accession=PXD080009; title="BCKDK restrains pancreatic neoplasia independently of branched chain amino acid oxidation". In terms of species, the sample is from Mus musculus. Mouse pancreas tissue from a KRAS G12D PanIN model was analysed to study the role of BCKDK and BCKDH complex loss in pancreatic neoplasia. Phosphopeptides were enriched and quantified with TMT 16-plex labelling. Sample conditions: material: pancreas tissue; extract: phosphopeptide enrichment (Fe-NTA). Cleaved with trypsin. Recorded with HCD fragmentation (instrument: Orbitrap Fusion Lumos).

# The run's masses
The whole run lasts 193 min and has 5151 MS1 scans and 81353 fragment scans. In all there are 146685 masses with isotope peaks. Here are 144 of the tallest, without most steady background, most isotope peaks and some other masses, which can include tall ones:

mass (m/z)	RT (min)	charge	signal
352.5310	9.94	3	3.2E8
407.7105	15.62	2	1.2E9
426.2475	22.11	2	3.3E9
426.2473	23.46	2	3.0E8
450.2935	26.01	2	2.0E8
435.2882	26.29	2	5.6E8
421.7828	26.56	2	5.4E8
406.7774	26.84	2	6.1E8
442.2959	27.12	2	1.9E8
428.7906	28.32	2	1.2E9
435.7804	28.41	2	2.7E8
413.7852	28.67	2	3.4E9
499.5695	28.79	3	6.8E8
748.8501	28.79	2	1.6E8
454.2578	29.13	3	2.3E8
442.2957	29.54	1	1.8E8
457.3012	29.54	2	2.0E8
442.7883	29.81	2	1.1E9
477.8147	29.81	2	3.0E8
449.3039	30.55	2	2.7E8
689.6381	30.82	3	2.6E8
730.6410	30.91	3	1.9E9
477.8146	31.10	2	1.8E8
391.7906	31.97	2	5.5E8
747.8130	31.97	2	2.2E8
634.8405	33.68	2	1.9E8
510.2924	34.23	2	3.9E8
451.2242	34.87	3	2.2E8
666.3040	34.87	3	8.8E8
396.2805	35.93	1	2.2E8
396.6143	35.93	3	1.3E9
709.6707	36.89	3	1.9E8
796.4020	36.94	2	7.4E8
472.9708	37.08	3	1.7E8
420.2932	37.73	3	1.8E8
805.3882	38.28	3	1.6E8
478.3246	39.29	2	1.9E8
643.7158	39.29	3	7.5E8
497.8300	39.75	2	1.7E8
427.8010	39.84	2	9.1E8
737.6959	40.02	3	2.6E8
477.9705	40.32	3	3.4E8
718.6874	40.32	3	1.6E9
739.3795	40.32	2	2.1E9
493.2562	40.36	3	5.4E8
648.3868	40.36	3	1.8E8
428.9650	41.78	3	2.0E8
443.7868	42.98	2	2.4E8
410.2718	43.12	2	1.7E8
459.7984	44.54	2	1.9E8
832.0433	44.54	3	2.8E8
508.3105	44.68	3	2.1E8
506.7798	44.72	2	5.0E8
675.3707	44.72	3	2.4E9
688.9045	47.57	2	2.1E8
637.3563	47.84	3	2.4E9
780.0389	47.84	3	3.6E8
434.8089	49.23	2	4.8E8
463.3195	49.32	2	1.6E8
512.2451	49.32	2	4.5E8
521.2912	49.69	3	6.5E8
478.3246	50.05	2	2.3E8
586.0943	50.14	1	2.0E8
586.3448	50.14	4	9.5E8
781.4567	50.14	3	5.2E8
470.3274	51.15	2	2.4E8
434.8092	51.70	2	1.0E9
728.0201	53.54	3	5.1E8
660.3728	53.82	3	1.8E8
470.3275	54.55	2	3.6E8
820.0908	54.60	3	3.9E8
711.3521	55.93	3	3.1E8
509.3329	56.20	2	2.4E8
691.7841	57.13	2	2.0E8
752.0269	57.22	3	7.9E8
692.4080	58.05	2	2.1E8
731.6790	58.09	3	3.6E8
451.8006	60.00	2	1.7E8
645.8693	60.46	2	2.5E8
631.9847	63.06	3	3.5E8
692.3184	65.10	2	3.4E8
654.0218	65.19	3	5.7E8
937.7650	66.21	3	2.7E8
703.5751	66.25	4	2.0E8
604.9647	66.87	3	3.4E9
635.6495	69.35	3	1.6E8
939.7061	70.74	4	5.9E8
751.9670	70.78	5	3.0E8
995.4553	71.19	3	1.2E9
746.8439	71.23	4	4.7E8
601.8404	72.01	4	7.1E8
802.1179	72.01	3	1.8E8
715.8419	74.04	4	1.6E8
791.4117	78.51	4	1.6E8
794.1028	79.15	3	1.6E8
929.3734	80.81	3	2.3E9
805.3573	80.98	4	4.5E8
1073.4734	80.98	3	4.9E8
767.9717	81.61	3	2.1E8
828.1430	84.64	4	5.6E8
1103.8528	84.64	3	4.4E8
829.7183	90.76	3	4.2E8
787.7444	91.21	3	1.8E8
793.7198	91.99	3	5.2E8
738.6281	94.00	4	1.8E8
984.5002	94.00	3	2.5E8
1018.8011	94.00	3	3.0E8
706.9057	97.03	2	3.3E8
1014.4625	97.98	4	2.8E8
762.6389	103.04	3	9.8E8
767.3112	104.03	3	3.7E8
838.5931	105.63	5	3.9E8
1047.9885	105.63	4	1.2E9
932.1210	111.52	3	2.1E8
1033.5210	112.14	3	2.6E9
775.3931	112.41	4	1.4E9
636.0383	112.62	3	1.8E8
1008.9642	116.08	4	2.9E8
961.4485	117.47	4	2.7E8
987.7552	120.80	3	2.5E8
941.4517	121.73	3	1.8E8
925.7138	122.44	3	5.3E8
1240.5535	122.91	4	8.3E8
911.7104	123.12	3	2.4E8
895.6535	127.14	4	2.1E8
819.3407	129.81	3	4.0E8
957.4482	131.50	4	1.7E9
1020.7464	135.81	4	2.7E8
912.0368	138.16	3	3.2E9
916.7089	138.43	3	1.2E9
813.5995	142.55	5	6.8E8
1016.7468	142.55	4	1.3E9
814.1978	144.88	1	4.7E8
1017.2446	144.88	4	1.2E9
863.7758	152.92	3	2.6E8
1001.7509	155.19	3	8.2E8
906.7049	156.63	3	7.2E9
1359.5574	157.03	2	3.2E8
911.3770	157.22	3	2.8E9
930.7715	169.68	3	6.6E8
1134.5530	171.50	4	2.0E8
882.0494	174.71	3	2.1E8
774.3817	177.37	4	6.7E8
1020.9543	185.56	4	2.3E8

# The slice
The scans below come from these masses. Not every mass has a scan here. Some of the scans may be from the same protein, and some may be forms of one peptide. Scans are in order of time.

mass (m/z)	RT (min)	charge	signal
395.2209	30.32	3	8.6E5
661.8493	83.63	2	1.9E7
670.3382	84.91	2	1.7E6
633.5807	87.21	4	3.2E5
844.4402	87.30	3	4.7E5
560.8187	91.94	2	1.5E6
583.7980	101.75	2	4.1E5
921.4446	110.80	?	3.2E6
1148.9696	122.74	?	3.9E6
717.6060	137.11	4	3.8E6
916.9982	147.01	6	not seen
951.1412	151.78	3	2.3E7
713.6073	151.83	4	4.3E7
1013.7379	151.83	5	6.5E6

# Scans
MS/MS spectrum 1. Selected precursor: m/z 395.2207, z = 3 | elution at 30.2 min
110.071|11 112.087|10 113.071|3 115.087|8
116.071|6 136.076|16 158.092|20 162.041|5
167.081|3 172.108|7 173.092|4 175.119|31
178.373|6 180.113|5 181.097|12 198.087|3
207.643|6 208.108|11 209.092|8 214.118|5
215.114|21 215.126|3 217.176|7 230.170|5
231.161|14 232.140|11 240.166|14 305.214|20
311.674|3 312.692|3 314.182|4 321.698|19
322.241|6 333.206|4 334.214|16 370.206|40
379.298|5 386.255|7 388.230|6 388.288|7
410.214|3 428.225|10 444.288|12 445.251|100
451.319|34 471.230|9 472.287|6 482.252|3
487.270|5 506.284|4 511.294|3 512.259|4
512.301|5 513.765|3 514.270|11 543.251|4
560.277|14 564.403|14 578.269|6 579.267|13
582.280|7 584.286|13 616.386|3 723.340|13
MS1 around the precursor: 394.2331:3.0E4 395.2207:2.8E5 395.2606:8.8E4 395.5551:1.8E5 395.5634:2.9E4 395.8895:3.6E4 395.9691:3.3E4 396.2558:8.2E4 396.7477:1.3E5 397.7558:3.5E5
Candidate: (tmtpro)-RYN(deam)GGVGR (firm)
Protein: Large ribosomal subunit protein uL22 (Rpl17, Q9CPR4)
Assignments: 445.25 -> y5; 370.21 -> b3(2+); 175.12 -> y1; 215.11 -> y2-NH3; 305.21 -> cleaved tag; 158.09 -> y1-NH3; 136.08 -> immonium Y; 560.28 -> y6; 231.16 -> b1(2+); 723.34 -> y7; 232.14 -> y2; 112.09 -> immonium R-NH3; 428.23 -> y5-NH3; 388.23 -> y4; 214.12 -> internal GGV; 314.18 -> y3-NH3; 543.25 -> y6-NH3; 312.69 -> b2(2+)

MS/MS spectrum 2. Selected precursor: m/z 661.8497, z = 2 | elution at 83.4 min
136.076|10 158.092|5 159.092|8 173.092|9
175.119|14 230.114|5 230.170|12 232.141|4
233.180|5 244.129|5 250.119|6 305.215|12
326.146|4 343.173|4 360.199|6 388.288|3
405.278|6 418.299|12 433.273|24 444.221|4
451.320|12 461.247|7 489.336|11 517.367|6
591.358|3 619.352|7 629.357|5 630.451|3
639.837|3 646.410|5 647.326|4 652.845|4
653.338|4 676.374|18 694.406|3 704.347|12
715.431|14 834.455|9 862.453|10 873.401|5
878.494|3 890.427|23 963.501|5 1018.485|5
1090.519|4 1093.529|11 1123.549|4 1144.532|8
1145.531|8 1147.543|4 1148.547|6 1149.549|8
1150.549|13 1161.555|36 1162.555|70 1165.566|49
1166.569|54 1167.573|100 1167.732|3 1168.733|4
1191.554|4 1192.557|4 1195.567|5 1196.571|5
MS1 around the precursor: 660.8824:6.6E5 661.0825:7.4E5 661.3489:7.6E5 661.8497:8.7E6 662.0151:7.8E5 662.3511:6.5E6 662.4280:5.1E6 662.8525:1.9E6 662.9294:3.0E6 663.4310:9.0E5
Candidate: (tmtpro)-QWGWTQGR (firm)
Protein: Large ribosomal subunit protein uL22 (Rpl17, Q9CPR4)
Assignments: 433.27 -> b1; 890.43 -> y7; 676.37 -> b3; 175.12 -> y1; 704.35 -> y6; 305.22 -> cleaved tag; 862.45 -> b4; 834.46 -> a4; 159.09 -> immonium W; 619.35 -> b2; 461.25 -> y4; 405.28 -> a1; 360.20 -> y3; 963.50 -> b5; 158.09 -> y1-NH3; 873.40 -> y7-NH3; 444.22 -> y4-NH3; 653.34 -> prec-NH3(2+); 232.14 -> y2; 343.17 -> y3-NH3; 647.33 -> y5; 652.85 -> prec-H2O(2+); 591.36 -> a2

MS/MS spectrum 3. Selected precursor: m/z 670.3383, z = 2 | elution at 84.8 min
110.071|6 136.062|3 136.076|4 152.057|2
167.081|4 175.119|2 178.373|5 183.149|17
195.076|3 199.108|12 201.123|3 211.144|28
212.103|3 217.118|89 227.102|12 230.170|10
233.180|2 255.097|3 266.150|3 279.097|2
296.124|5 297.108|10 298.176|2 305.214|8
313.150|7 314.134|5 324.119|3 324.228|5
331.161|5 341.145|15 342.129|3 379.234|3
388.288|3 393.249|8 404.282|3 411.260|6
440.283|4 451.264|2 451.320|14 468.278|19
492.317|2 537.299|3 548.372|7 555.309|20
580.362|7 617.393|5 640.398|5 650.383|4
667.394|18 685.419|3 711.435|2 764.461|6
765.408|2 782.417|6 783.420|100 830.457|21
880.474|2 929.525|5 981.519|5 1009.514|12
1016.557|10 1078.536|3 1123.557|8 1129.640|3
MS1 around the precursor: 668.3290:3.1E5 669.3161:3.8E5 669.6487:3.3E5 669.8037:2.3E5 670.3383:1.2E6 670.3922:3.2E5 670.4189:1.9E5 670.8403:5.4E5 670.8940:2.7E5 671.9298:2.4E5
Candidate: (tmtpro)-YSLDPENPT (firm)
Protein: Large ribosomal subunit protein uL22 (Rpl17, Q9CPR4)
Assignments: 783.42 -> b4; 217.12 -> y2; 555.31 -> b2; 468.28 -> b1; 341.15 -> internal PEN; 1009.51 -> b6; 199.11 -> y2-H2O; 227.10 -> internal PE; 1123.56 -> b7; 305.21 -> cleaved tag; 313.15 -> y3-H2O; 640.40 -> a3; 981.52 -> a6; 314.13 -> y3-NH3; 331.16 -> y3; 440.28 -> a1; 136.08 -> immonium Y; 650.38 -> b3-H2O; 324.12 -> internal DPE-H2O; 212.10 -> internal NP; 537.30 -> b2-H2O; 342.13 -> internal DPE; 201.12 -> internal SL; 765.41 -> b4-H2O; 880.47 -> b5

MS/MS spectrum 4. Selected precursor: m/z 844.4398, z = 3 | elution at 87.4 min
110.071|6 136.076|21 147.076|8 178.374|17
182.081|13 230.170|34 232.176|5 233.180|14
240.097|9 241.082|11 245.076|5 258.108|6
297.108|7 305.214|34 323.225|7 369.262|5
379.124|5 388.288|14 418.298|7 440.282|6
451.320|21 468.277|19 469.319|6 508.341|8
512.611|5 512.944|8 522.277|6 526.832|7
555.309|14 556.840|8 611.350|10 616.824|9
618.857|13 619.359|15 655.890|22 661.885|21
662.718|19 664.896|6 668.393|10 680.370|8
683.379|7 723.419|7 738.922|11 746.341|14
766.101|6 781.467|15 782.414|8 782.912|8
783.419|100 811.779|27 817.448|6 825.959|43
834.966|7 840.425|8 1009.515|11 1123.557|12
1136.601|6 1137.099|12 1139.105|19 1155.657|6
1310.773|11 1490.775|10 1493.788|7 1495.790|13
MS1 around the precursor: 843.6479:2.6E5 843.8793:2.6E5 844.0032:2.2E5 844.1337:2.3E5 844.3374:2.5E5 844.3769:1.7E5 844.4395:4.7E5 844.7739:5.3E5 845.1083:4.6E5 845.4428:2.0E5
Against scan 3, the neutral mass is about 1191.64 Da heavier. Shared peaks include that scan's b1, b2, b4, b6 and b7.
Candidate: (tmtpro)-YSLDPENPTK(tmtpro)S(ph)C(cam)K(tmtpro) (firm)
Protein: Large ribosomal subunit protein uL22 (Rpl17, Q9CPR4)
Assignments: 783.42 -> b4; 825.96 -> y9-H3PO4(2+); 305.21 -> cleaved tag; 811.78 -> prec-H3PO4(3+); 655.89 -> y6-H3PO4(2+); 451.32 -> y1; 136.08 -> immonium Y; 468.28 -> b1; 555.31 -> b2; 1123.56 -> b7; 1310.77 -> y6-H3PO4; 1009.52 -> b6; 611.35 -> y2; 668.39 -> b3; 680.37 -> y3-H3PO4; 556.84 -> y4-H3PO4(2+); 440.28 -> a1

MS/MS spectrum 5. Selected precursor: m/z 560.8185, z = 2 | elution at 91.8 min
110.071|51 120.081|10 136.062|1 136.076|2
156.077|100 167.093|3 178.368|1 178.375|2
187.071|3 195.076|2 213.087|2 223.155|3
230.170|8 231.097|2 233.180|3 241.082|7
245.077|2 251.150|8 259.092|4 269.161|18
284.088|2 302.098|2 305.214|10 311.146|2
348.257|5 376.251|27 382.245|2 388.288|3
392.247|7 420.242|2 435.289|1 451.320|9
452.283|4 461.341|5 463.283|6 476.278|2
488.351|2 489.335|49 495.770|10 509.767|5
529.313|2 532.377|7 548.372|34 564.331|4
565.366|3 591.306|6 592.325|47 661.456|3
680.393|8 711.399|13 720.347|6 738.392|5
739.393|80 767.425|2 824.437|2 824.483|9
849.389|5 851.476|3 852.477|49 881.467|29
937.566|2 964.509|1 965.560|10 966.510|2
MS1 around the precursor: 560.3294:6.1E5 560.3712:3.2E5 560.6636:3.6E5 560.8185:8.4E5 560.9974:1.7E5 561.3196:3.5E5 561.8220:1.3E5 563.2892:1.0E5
Candidate: (tmtpro)-SAEFLLH (firm)
Protein: Large ribosomal subunit protein uL22 (Rpl17, Q9CPR4)
Assignments: 156.08 -> y1; 739.39 -> b4; 110.07 -> immonium H; 852.48 -> b5; 592.33 -> b3; 269.16 -> y2; 711.40 -> a4; 120.08 -> immonium F; 305.21 -> cleaved tag; 965.56 -> b6; 824.48 -> a5; 251.15 -> y2-H2O; 392.25 -> b1; 463.28 -> b2; 564.33 -> a3; 937.57 -> a6; 382.25 -> y3; 529.31 -> y4; 435.29 -> a2

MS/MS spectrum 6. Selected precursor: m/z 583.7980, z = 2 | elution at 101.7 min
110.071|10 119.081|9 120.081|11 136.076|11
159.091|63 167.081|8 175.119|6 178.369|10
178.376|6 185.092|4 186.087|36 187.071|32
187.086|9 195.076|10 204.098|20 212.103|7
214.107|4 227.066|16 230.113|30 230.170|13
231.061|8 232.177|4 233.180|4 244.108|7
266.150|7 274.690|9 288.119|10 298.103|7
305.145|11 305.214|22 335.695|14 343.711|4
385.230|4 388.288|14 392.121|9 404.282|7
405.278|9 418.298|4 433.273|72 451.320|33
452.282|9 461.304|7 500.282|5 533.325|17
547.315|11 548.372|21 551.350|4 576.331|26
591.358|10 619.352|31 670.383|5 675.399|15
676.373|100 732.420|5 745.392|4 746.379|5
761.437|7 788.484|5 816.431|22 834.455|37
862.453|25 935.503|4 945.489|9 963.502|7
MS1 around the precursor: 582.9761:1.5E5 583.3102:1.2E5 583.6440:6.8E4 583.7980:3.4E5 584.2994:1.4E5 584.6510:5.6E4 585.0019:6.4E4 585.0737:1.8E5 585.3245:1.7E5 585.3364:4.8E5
Against scan 2, this peptide measures about 156.10 Da lighter. Recurring here: that scan's b1, b2, b3, b4 and b5. Moved by the same mass: scan 2's y3 to 204.10 (y2 here), y4 to 305.15 (y3 here).
Candidate: (tmtpro)-QWGWTQG (good)
Protein: Large ribosomal subunit protein uL22 (Rpl17, Q9CPR4)
Assignments: 676.37 -> b3; 433.27 -> b1; 159.09 -> immonium W; 834.46 -> a4; 186.09 -> y2-H2O; 187.07 -> y2-NH3; 619.35 -> b2; 230.11 -> internal TQ; 862.45 -> b4; 305.21 -> cleaved tag; 204.10 -> y2; 305.15 -> y3; 591.36 -> a2; 288.12 -> y3-NH3; 405.28 -> a1; 945.49 -> b5-H2O; 963.50 -> b5; 212.10 -> internal TQ-H2O; 244.11 -> internal WG; 935.50 -> a5

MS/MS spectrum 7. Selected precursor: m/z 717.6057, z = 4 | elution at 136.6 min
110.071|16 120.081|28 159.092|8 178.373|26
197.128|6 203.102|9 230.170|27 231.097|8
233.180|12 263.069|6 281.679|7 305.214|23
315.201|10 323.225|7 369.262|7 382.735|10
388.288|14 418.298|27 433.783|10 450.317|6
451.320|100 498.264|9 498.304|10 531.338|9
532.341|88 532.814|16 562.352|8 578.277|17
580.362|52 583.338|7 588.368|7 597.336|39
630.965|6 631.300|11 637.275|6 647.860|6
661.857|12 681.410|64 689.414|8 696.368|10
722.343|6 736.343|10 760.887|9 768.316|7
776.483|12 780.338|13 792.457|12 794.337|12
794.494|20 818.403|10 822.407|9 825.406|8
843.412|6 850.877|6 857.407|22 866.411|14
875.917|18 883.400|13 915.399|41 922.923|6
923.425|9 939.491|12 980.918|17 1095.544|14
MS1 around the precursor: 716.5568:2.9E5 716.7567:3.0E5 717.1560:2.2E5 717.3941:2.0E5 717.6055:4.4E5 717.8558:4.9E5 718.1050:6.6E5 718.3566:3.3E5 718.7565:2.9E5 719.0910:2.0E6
Candidate: (tmtpro)-INPYM(ox)SS(ph)PC(cam)HIEMILTEK(tmtpro) (fair); (tmtpro)-INPYM(ox)S(ph)SPC(cam)HIEMILTEK(tmtpro) (speculative)
The site of the modification is ambiguous.
Protein: Large ribosomal subunit protein uL22 (Rpl17, Q9CPR4)
Assignments for the leading candidate: 451.32 -> y1; 532.34 -> b2; 681.41 -> y3; 580.36 -> y2; 915.40 -> b12(2+); 418.30 -> b1; 305.21 -> cleaved tag; 794.49 -> y4; 980.92 -> b13(2+); 110.07 -> immonium H; 866.41 -> b12-H3PO4(2+); 1095.54 -> b7-H3PO4; 794.34 -> b10(2+); 776.48 -> y4-H2O; 792.46 -> b4; 939.49 -> b5; 203.10 -> internal TE-CO; 562.35 -> y2-H2O; 231.10 -> internal TE; 768.32 -> internal PC(cam)HIEM; 281.68 -> y2-H2O(2+); 850.88 -> b11(2+); 637.28 -> internal PC(cam)HIE

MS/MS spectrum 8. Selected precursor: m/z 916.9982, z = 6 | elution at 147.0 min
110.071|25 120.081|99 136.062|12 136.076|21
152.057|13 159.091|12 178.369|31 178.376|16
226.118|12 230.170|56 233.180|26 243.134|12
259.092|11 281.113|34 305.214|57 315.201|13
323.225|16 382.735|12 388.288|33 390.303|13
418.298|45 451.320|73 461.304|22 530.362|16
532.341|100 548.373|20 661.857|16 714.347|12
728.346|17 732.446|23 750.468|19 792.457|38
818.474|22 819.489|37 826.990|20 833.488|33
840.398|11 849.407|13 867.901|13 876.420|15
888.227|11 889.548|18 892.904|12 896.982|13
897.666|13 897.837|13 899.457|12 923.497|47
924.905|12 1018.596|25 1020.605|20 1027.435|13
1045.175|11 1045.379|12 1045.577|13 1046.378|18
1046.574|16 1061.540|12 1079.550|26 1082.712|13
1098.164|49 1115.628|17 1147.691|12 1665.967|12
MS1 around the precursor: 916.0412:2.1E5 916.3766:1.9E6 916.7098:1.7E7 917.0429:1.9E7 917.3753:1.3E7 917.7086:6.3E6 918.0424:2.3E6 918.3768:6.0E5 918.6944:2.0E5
Candidate: (tmtpro)-INPYMSS(ph)PC(cam)HIEMILTEK(tmtpro)EQIVPK(tmtpro)PEEEVAQK(tmtpro)K(tmtpro) (fair); (tmtpro)-INPYMS(ph)SPC(cam)HIEMILTEK(tmtpro)EQIVPK(tmtpro)PEEEVAQK(tmtpro)K(tmtpro) (speculative)
The site of the modification is ambiguous.
Protein: Large ribosomal subunit protein uL22 (Rpl17, Q9CPR4)
Assignments for the leading candidate: 532.34 -> b2; 451.32 -> y1; 305.21 -> cleaved tag; 1098.16 -> y11(2+); 923.50 -> b5; 418.30 -> b1; 792.46 -> b4; 833.49 -> y9(2+); 1079.55 -> b7-H3PO4; 110.07 -> immonium H; 732.45 -> y11(3+); 136.08 -> immonium Y; 1082.71 -> y4; 390.30 -> a1; 1147.69 -> y12(2+); 1665.97 -> y9

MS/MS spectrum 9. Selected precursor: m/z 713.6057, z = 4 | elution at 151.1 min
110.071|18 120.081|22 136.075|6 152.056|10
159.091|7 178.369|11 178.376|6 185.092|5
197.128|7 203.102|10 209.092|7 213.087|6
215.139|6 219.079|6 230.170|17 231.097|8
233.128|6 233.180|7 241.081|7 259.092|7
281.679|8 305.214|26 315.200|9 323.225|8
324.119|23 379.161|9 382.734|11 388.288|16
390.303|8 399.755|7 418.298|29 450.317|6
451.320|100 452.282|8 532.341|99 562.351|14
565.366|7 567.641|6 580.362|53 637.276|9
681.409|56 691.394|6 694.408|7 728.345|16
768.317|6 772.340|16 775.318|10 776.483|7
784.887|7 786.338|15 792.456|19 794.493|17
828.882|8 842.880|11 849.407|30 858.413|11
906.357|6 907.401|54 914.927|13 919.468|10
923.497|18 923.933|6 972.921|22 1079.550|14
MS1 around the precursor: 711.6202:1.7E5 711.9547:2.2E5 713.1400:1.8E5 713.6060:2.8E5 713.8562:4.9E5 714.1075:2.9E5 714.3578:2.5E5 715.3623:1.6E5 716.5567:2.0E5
Candidate: (tmtpro)-INPYMSS(ph)PC(cam)HIEMILTEK(tmtpro) (fair); (tmtpro)-INPYMS(ph)SPC(cam)HIEMILTEK(tmtpro) (speculative)
The site of the modification is ambiguous.
Protein: Large ribosomal subunit protein uL22 (Rpl17, Q9CPR4)
Assignments for the leading candidate: 451.32 -> y1; 532.34 -> b2; 681.41 -> y3; 907.40 -> b12(2+); 580.36 -> y2; 418.30 -> b1; 305.21 -> cleaved tag; 972.92 -> b13(2+); 792.46 -> b4; 110.07 -> immonium H; 923.50 -> b5; 794.49 -> y4; 786.34 -> b10(2+); 1079.55 -> b7-H3PO4; 562.35 -> y2-H2O; 842.88 -> b11(2+); 858.41 -> b12-H3PO4(2+); 203.10 -> internal TE-CO; 637.28 -> internal PC(cam)HIE; 281.68 -> y2-H2O(2+); 390.30 -> a1; 231.10 -> internal TE; 776.48 -> y4-H2O; 197.13 -> internal LT-H2O; 768.32 -> internal PC(cam)HIEM; 923.93 -> b13-H3PO4(2+); 213.09 -> internal TE-H2O; 136.08 -> immonium Y; 215.14 -> internal LT; 219.08 -> internal MS

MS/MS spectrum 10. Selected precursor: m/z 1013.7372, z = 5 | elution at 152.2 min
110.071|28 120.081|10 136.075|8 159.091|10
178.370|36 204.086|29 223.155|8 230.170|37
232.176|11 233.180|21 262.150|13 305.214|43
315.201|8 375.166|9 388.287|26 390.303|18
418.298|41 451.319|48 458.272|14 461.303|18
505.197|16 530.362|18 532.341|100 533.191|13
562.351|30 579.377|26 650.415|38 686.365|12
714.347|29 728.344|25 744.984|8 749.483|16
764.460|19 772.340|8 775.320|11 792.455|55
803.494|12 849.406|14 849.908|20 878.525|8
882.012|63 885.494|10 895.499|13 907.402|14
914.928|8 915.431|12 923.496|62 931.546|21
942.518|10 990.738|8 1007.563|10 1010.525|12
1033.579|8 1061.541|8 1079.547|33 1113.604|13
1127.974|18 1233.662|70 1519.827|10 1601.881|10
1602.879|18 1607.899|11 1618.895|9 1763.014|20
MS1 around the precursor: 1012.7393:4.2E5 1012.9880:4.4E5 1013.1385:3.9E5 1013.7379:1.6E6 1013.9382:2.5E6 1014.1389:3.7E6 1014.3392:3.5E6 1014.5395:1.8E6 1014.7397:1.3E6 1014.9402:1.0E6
Candidate: (tmtpro)-INPYMSS(ph)PC(cam)HIEMILTEK(tmtpro)EQIVPK(tmtpro)PEEEVAQK(tmtpro) (firm)
Protein: Large ribosomal subunit protein uL22 (Rpl17, Q9CPR4)
Assignments: 532.34 -> b2; 1233.66 -> y8; 882.01 -> y10(2+); 923.50 -> b5; 792.46 -> b4; 451.32 -> y1; 305.21 -> cleaved tag; 418.30 -> b1; 650.42 -> y3; 1079.55 -> b7-H3PO4; 562.35 -> y2-NH3; 110.07 -> immonium H; 579.38 -> y2; 931.55 -> y11(2+); 1763.01 -> y10; 764.46 -> a4; 390.30 -> a1; 530.36 -> internal PK(tmtpro); 749.48 -> y4; 907.40 -> b12(2+); 895.50 -> a5; 803.49 -> internal K(tmtpro)EQI; 1010.53 -> b6; 1007.56 -> y6; 885.49 -> internal PK(tmtpro)PEE; 375.17 -> internal NPY; 136.08 -> immonium Y; 878.53 -> y5

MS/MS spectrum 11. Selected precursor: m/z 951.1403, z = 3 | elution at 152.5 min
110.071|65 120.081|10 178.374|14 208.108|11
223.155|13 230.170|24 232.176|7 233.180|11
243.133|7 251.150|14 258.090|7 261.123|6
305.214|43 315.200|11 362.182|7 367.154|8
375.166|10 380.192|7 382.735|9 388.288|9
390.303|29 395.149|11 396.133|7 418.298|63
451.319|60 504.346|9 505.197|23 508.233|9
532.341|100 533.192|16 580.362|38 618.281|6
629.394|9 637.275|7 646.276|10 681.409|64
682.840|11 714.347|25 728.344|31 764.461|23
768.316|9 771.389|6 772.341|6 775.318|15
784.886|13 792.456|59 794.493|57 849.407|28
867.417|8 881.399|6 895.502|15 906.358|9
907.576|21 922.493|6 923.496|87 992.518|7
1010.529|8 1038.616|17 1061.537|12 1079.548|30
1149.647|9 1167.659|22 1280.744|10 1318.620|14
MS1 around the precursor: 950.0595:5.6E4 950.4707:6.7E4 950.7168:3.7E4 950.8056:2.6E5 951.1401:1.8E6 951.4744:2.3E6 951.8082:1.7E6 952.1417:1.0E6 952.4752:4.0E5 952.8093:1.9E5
Compared with scan 10, this peptide measures about 2213.25 Da lighter. The peaks in common include that scan's b1, b2, b4, b5, b6 and y1.
Candidate: (tmtpro)-INPYMSS(ph)PC(cam)HIEMILTEK(tmtpro) (firm)
Protein: Large ribosomal subunit protein uL22 (Rpl17, Q9CPR4)
Assignments: 532.34 -> b2; 923.50 -> b5; 110.07 -> immonium H; 681.41 -> y3; 418.30 -> b1; 451.32 -> y1; 792.46 -> b4; 794.49 -> y4; 305.21 -> cleaved tag; 580.36 -> y2; 1079.55 -> b7-H3PO4; 390.30 -> a1; 764.46 -> a4; 1167.66 -> y7; 907.58 -> y5; 1038.62 -> y6; 895.50 -> a5; 251.15 -> internal HI; 223.16 -> internal HI-CO; 395.15 -> internal PC(cam)H; 1280.74 -> y8; 375.17 -> internal NPY; 1149.65 -> y7-H2O; 768.32 -> internal PC(cam)HIEM; 504.35 -> a2; 508.23 -> internal PC(cam)HI; 629.39 -> b3; 1010.53 -> b6; 362.18 -> internal HIE-H2O; 637.28 -> internal PC(cam)HIE; 380.19 -> internal HIE; 258.09 -> internal PC(cam); 243.13 -> internal IE; 992.52 -> b6-H2O; 261.12 -> internal PY

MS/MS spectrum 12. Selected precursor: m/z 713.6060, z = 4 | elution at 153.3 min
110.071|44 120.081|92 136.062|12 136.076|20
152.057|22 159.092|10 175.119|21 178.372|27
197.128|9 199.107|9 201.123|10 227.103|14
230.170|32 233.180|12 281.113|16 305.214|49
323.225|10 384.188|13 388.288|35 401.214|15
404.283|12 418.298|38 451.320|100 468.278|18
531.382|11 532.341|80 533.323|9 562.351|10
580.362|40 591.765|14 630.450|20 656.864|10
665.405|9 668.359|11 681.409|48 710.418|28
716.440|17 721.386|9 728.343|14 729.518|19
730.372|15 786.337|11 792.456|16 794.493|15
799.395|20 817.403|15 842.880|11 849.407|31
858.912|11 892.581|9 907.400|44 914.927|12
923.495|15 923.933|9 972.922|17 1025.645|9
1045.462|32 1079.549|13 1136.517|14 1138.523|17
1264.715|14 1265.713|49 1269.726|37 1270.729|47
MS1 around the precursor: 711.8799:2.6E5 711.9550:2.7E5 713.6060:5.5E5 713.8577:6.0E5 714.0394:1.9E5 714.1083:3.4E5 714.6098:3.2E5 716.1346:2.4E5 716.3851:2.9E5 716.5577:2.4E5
Same neutral mass as scan 11, in a different charge state. Shared peaks include that scan's b1, b2, b4, b5, y1, y2, y3 and y4.
Candidate: (tmtpro)-INPYMSS(ph)PC(cam)HIEMILTEK(tmtpro) (fair); (tmtpro)-INPYMS(ph)SPC(cam)HIEMILTEK(tmtpro) (speculative)
The site of the modification is ambiguous.
Protein: Large ribosomal subunit protein uL22 (Rpl17, Q9CPR4)
Assignments for the leading candidate: 451.32 -> y1; 532.34 -> b2; 305.21 -> cleaved tag; 681.41 -> y3; 110.07 -> immonium H; 907.40 -> b12(2+); 580.36 -> y2; 418.30 -> b1; 136.08 -> immonium Y; 972.92 -> b13(2+); 792.46 -> b4; 923.50 -> b5; 794.49 -> y4; 1079.55 -> b7-H3PO4; 842.88 -> b11(2+); 786.34 -> b10(2+); 562.35 -> y2-H2O; 923.93 -> b13-H3PO4(2+)

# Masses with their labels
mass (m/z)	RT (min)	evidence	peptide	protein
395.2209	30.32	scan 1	(tmtpro)-RYN(deam)GGVGR	Rpl17
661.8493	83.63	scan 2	(tmtpro)-QWGWTQGR	Rpl17
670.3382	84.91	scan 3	(tmtpro)-YSLDPENPT	Rpl17
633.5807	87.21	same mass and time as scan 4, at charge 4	(tmtpro)-YSLDPENPTK(tmtpro)S(ph)C(cam)K(tmtpro)	Rpl17
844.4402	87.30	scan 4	(tmtpro)-YSLDPENPTK(tmtpro)S(ph)C(cam)K(tmtpro)	Rpl17
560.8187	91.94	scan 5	(tmtpro)-SAEFLLH	Rpl17
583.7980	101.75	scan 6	(tmtpro)-QWGWTQG	Rpl17
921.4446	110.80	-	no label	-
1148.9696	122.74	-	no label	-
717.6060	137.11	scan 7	(tmtpro)-INPYM(ox)SS(ph)PC(cam)HIEMILTEK(tmtpro) (site uncertain)	Rpl17
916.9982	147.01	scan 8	(tmtpro)-INPYMSS(ph)PC(cam)HIEMILTEK(tmtpro)EQIVPK(tmtpro)PEEEVAQK(tmtpro)K(tmtpro) (site uncertain)	Rpl17
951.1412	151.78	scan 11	(tmtpro)-INPYMSS(ph)PC(cam)HIEMILTEK(tmtpro)	Rpl17
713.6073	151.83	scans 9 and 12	(tmtpro)-INPYMSS(ph)PC(cam)HIEMILTEK(tmtpro) (site uncertain)	Rpl17
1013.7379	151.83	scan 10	(tmtpro)-INPYMSS(ph)PC(cam)HIEMILTEK(tmtpro)EQIVPK(tmtpro)PEEEVAQK(tmtpro)	Rpl17

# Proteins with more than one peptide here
- Scans 1, 2, 3, 4, 5, 6, 7, 8, 9, 10, 11 and 12: 9 peptides of Large ribosomal subunit protein uL22 (Rpl17, Q9CPR4). These scans cover residues 4-16, 62-69, 75-82, 87-93 and 136-168 of its 184 residues.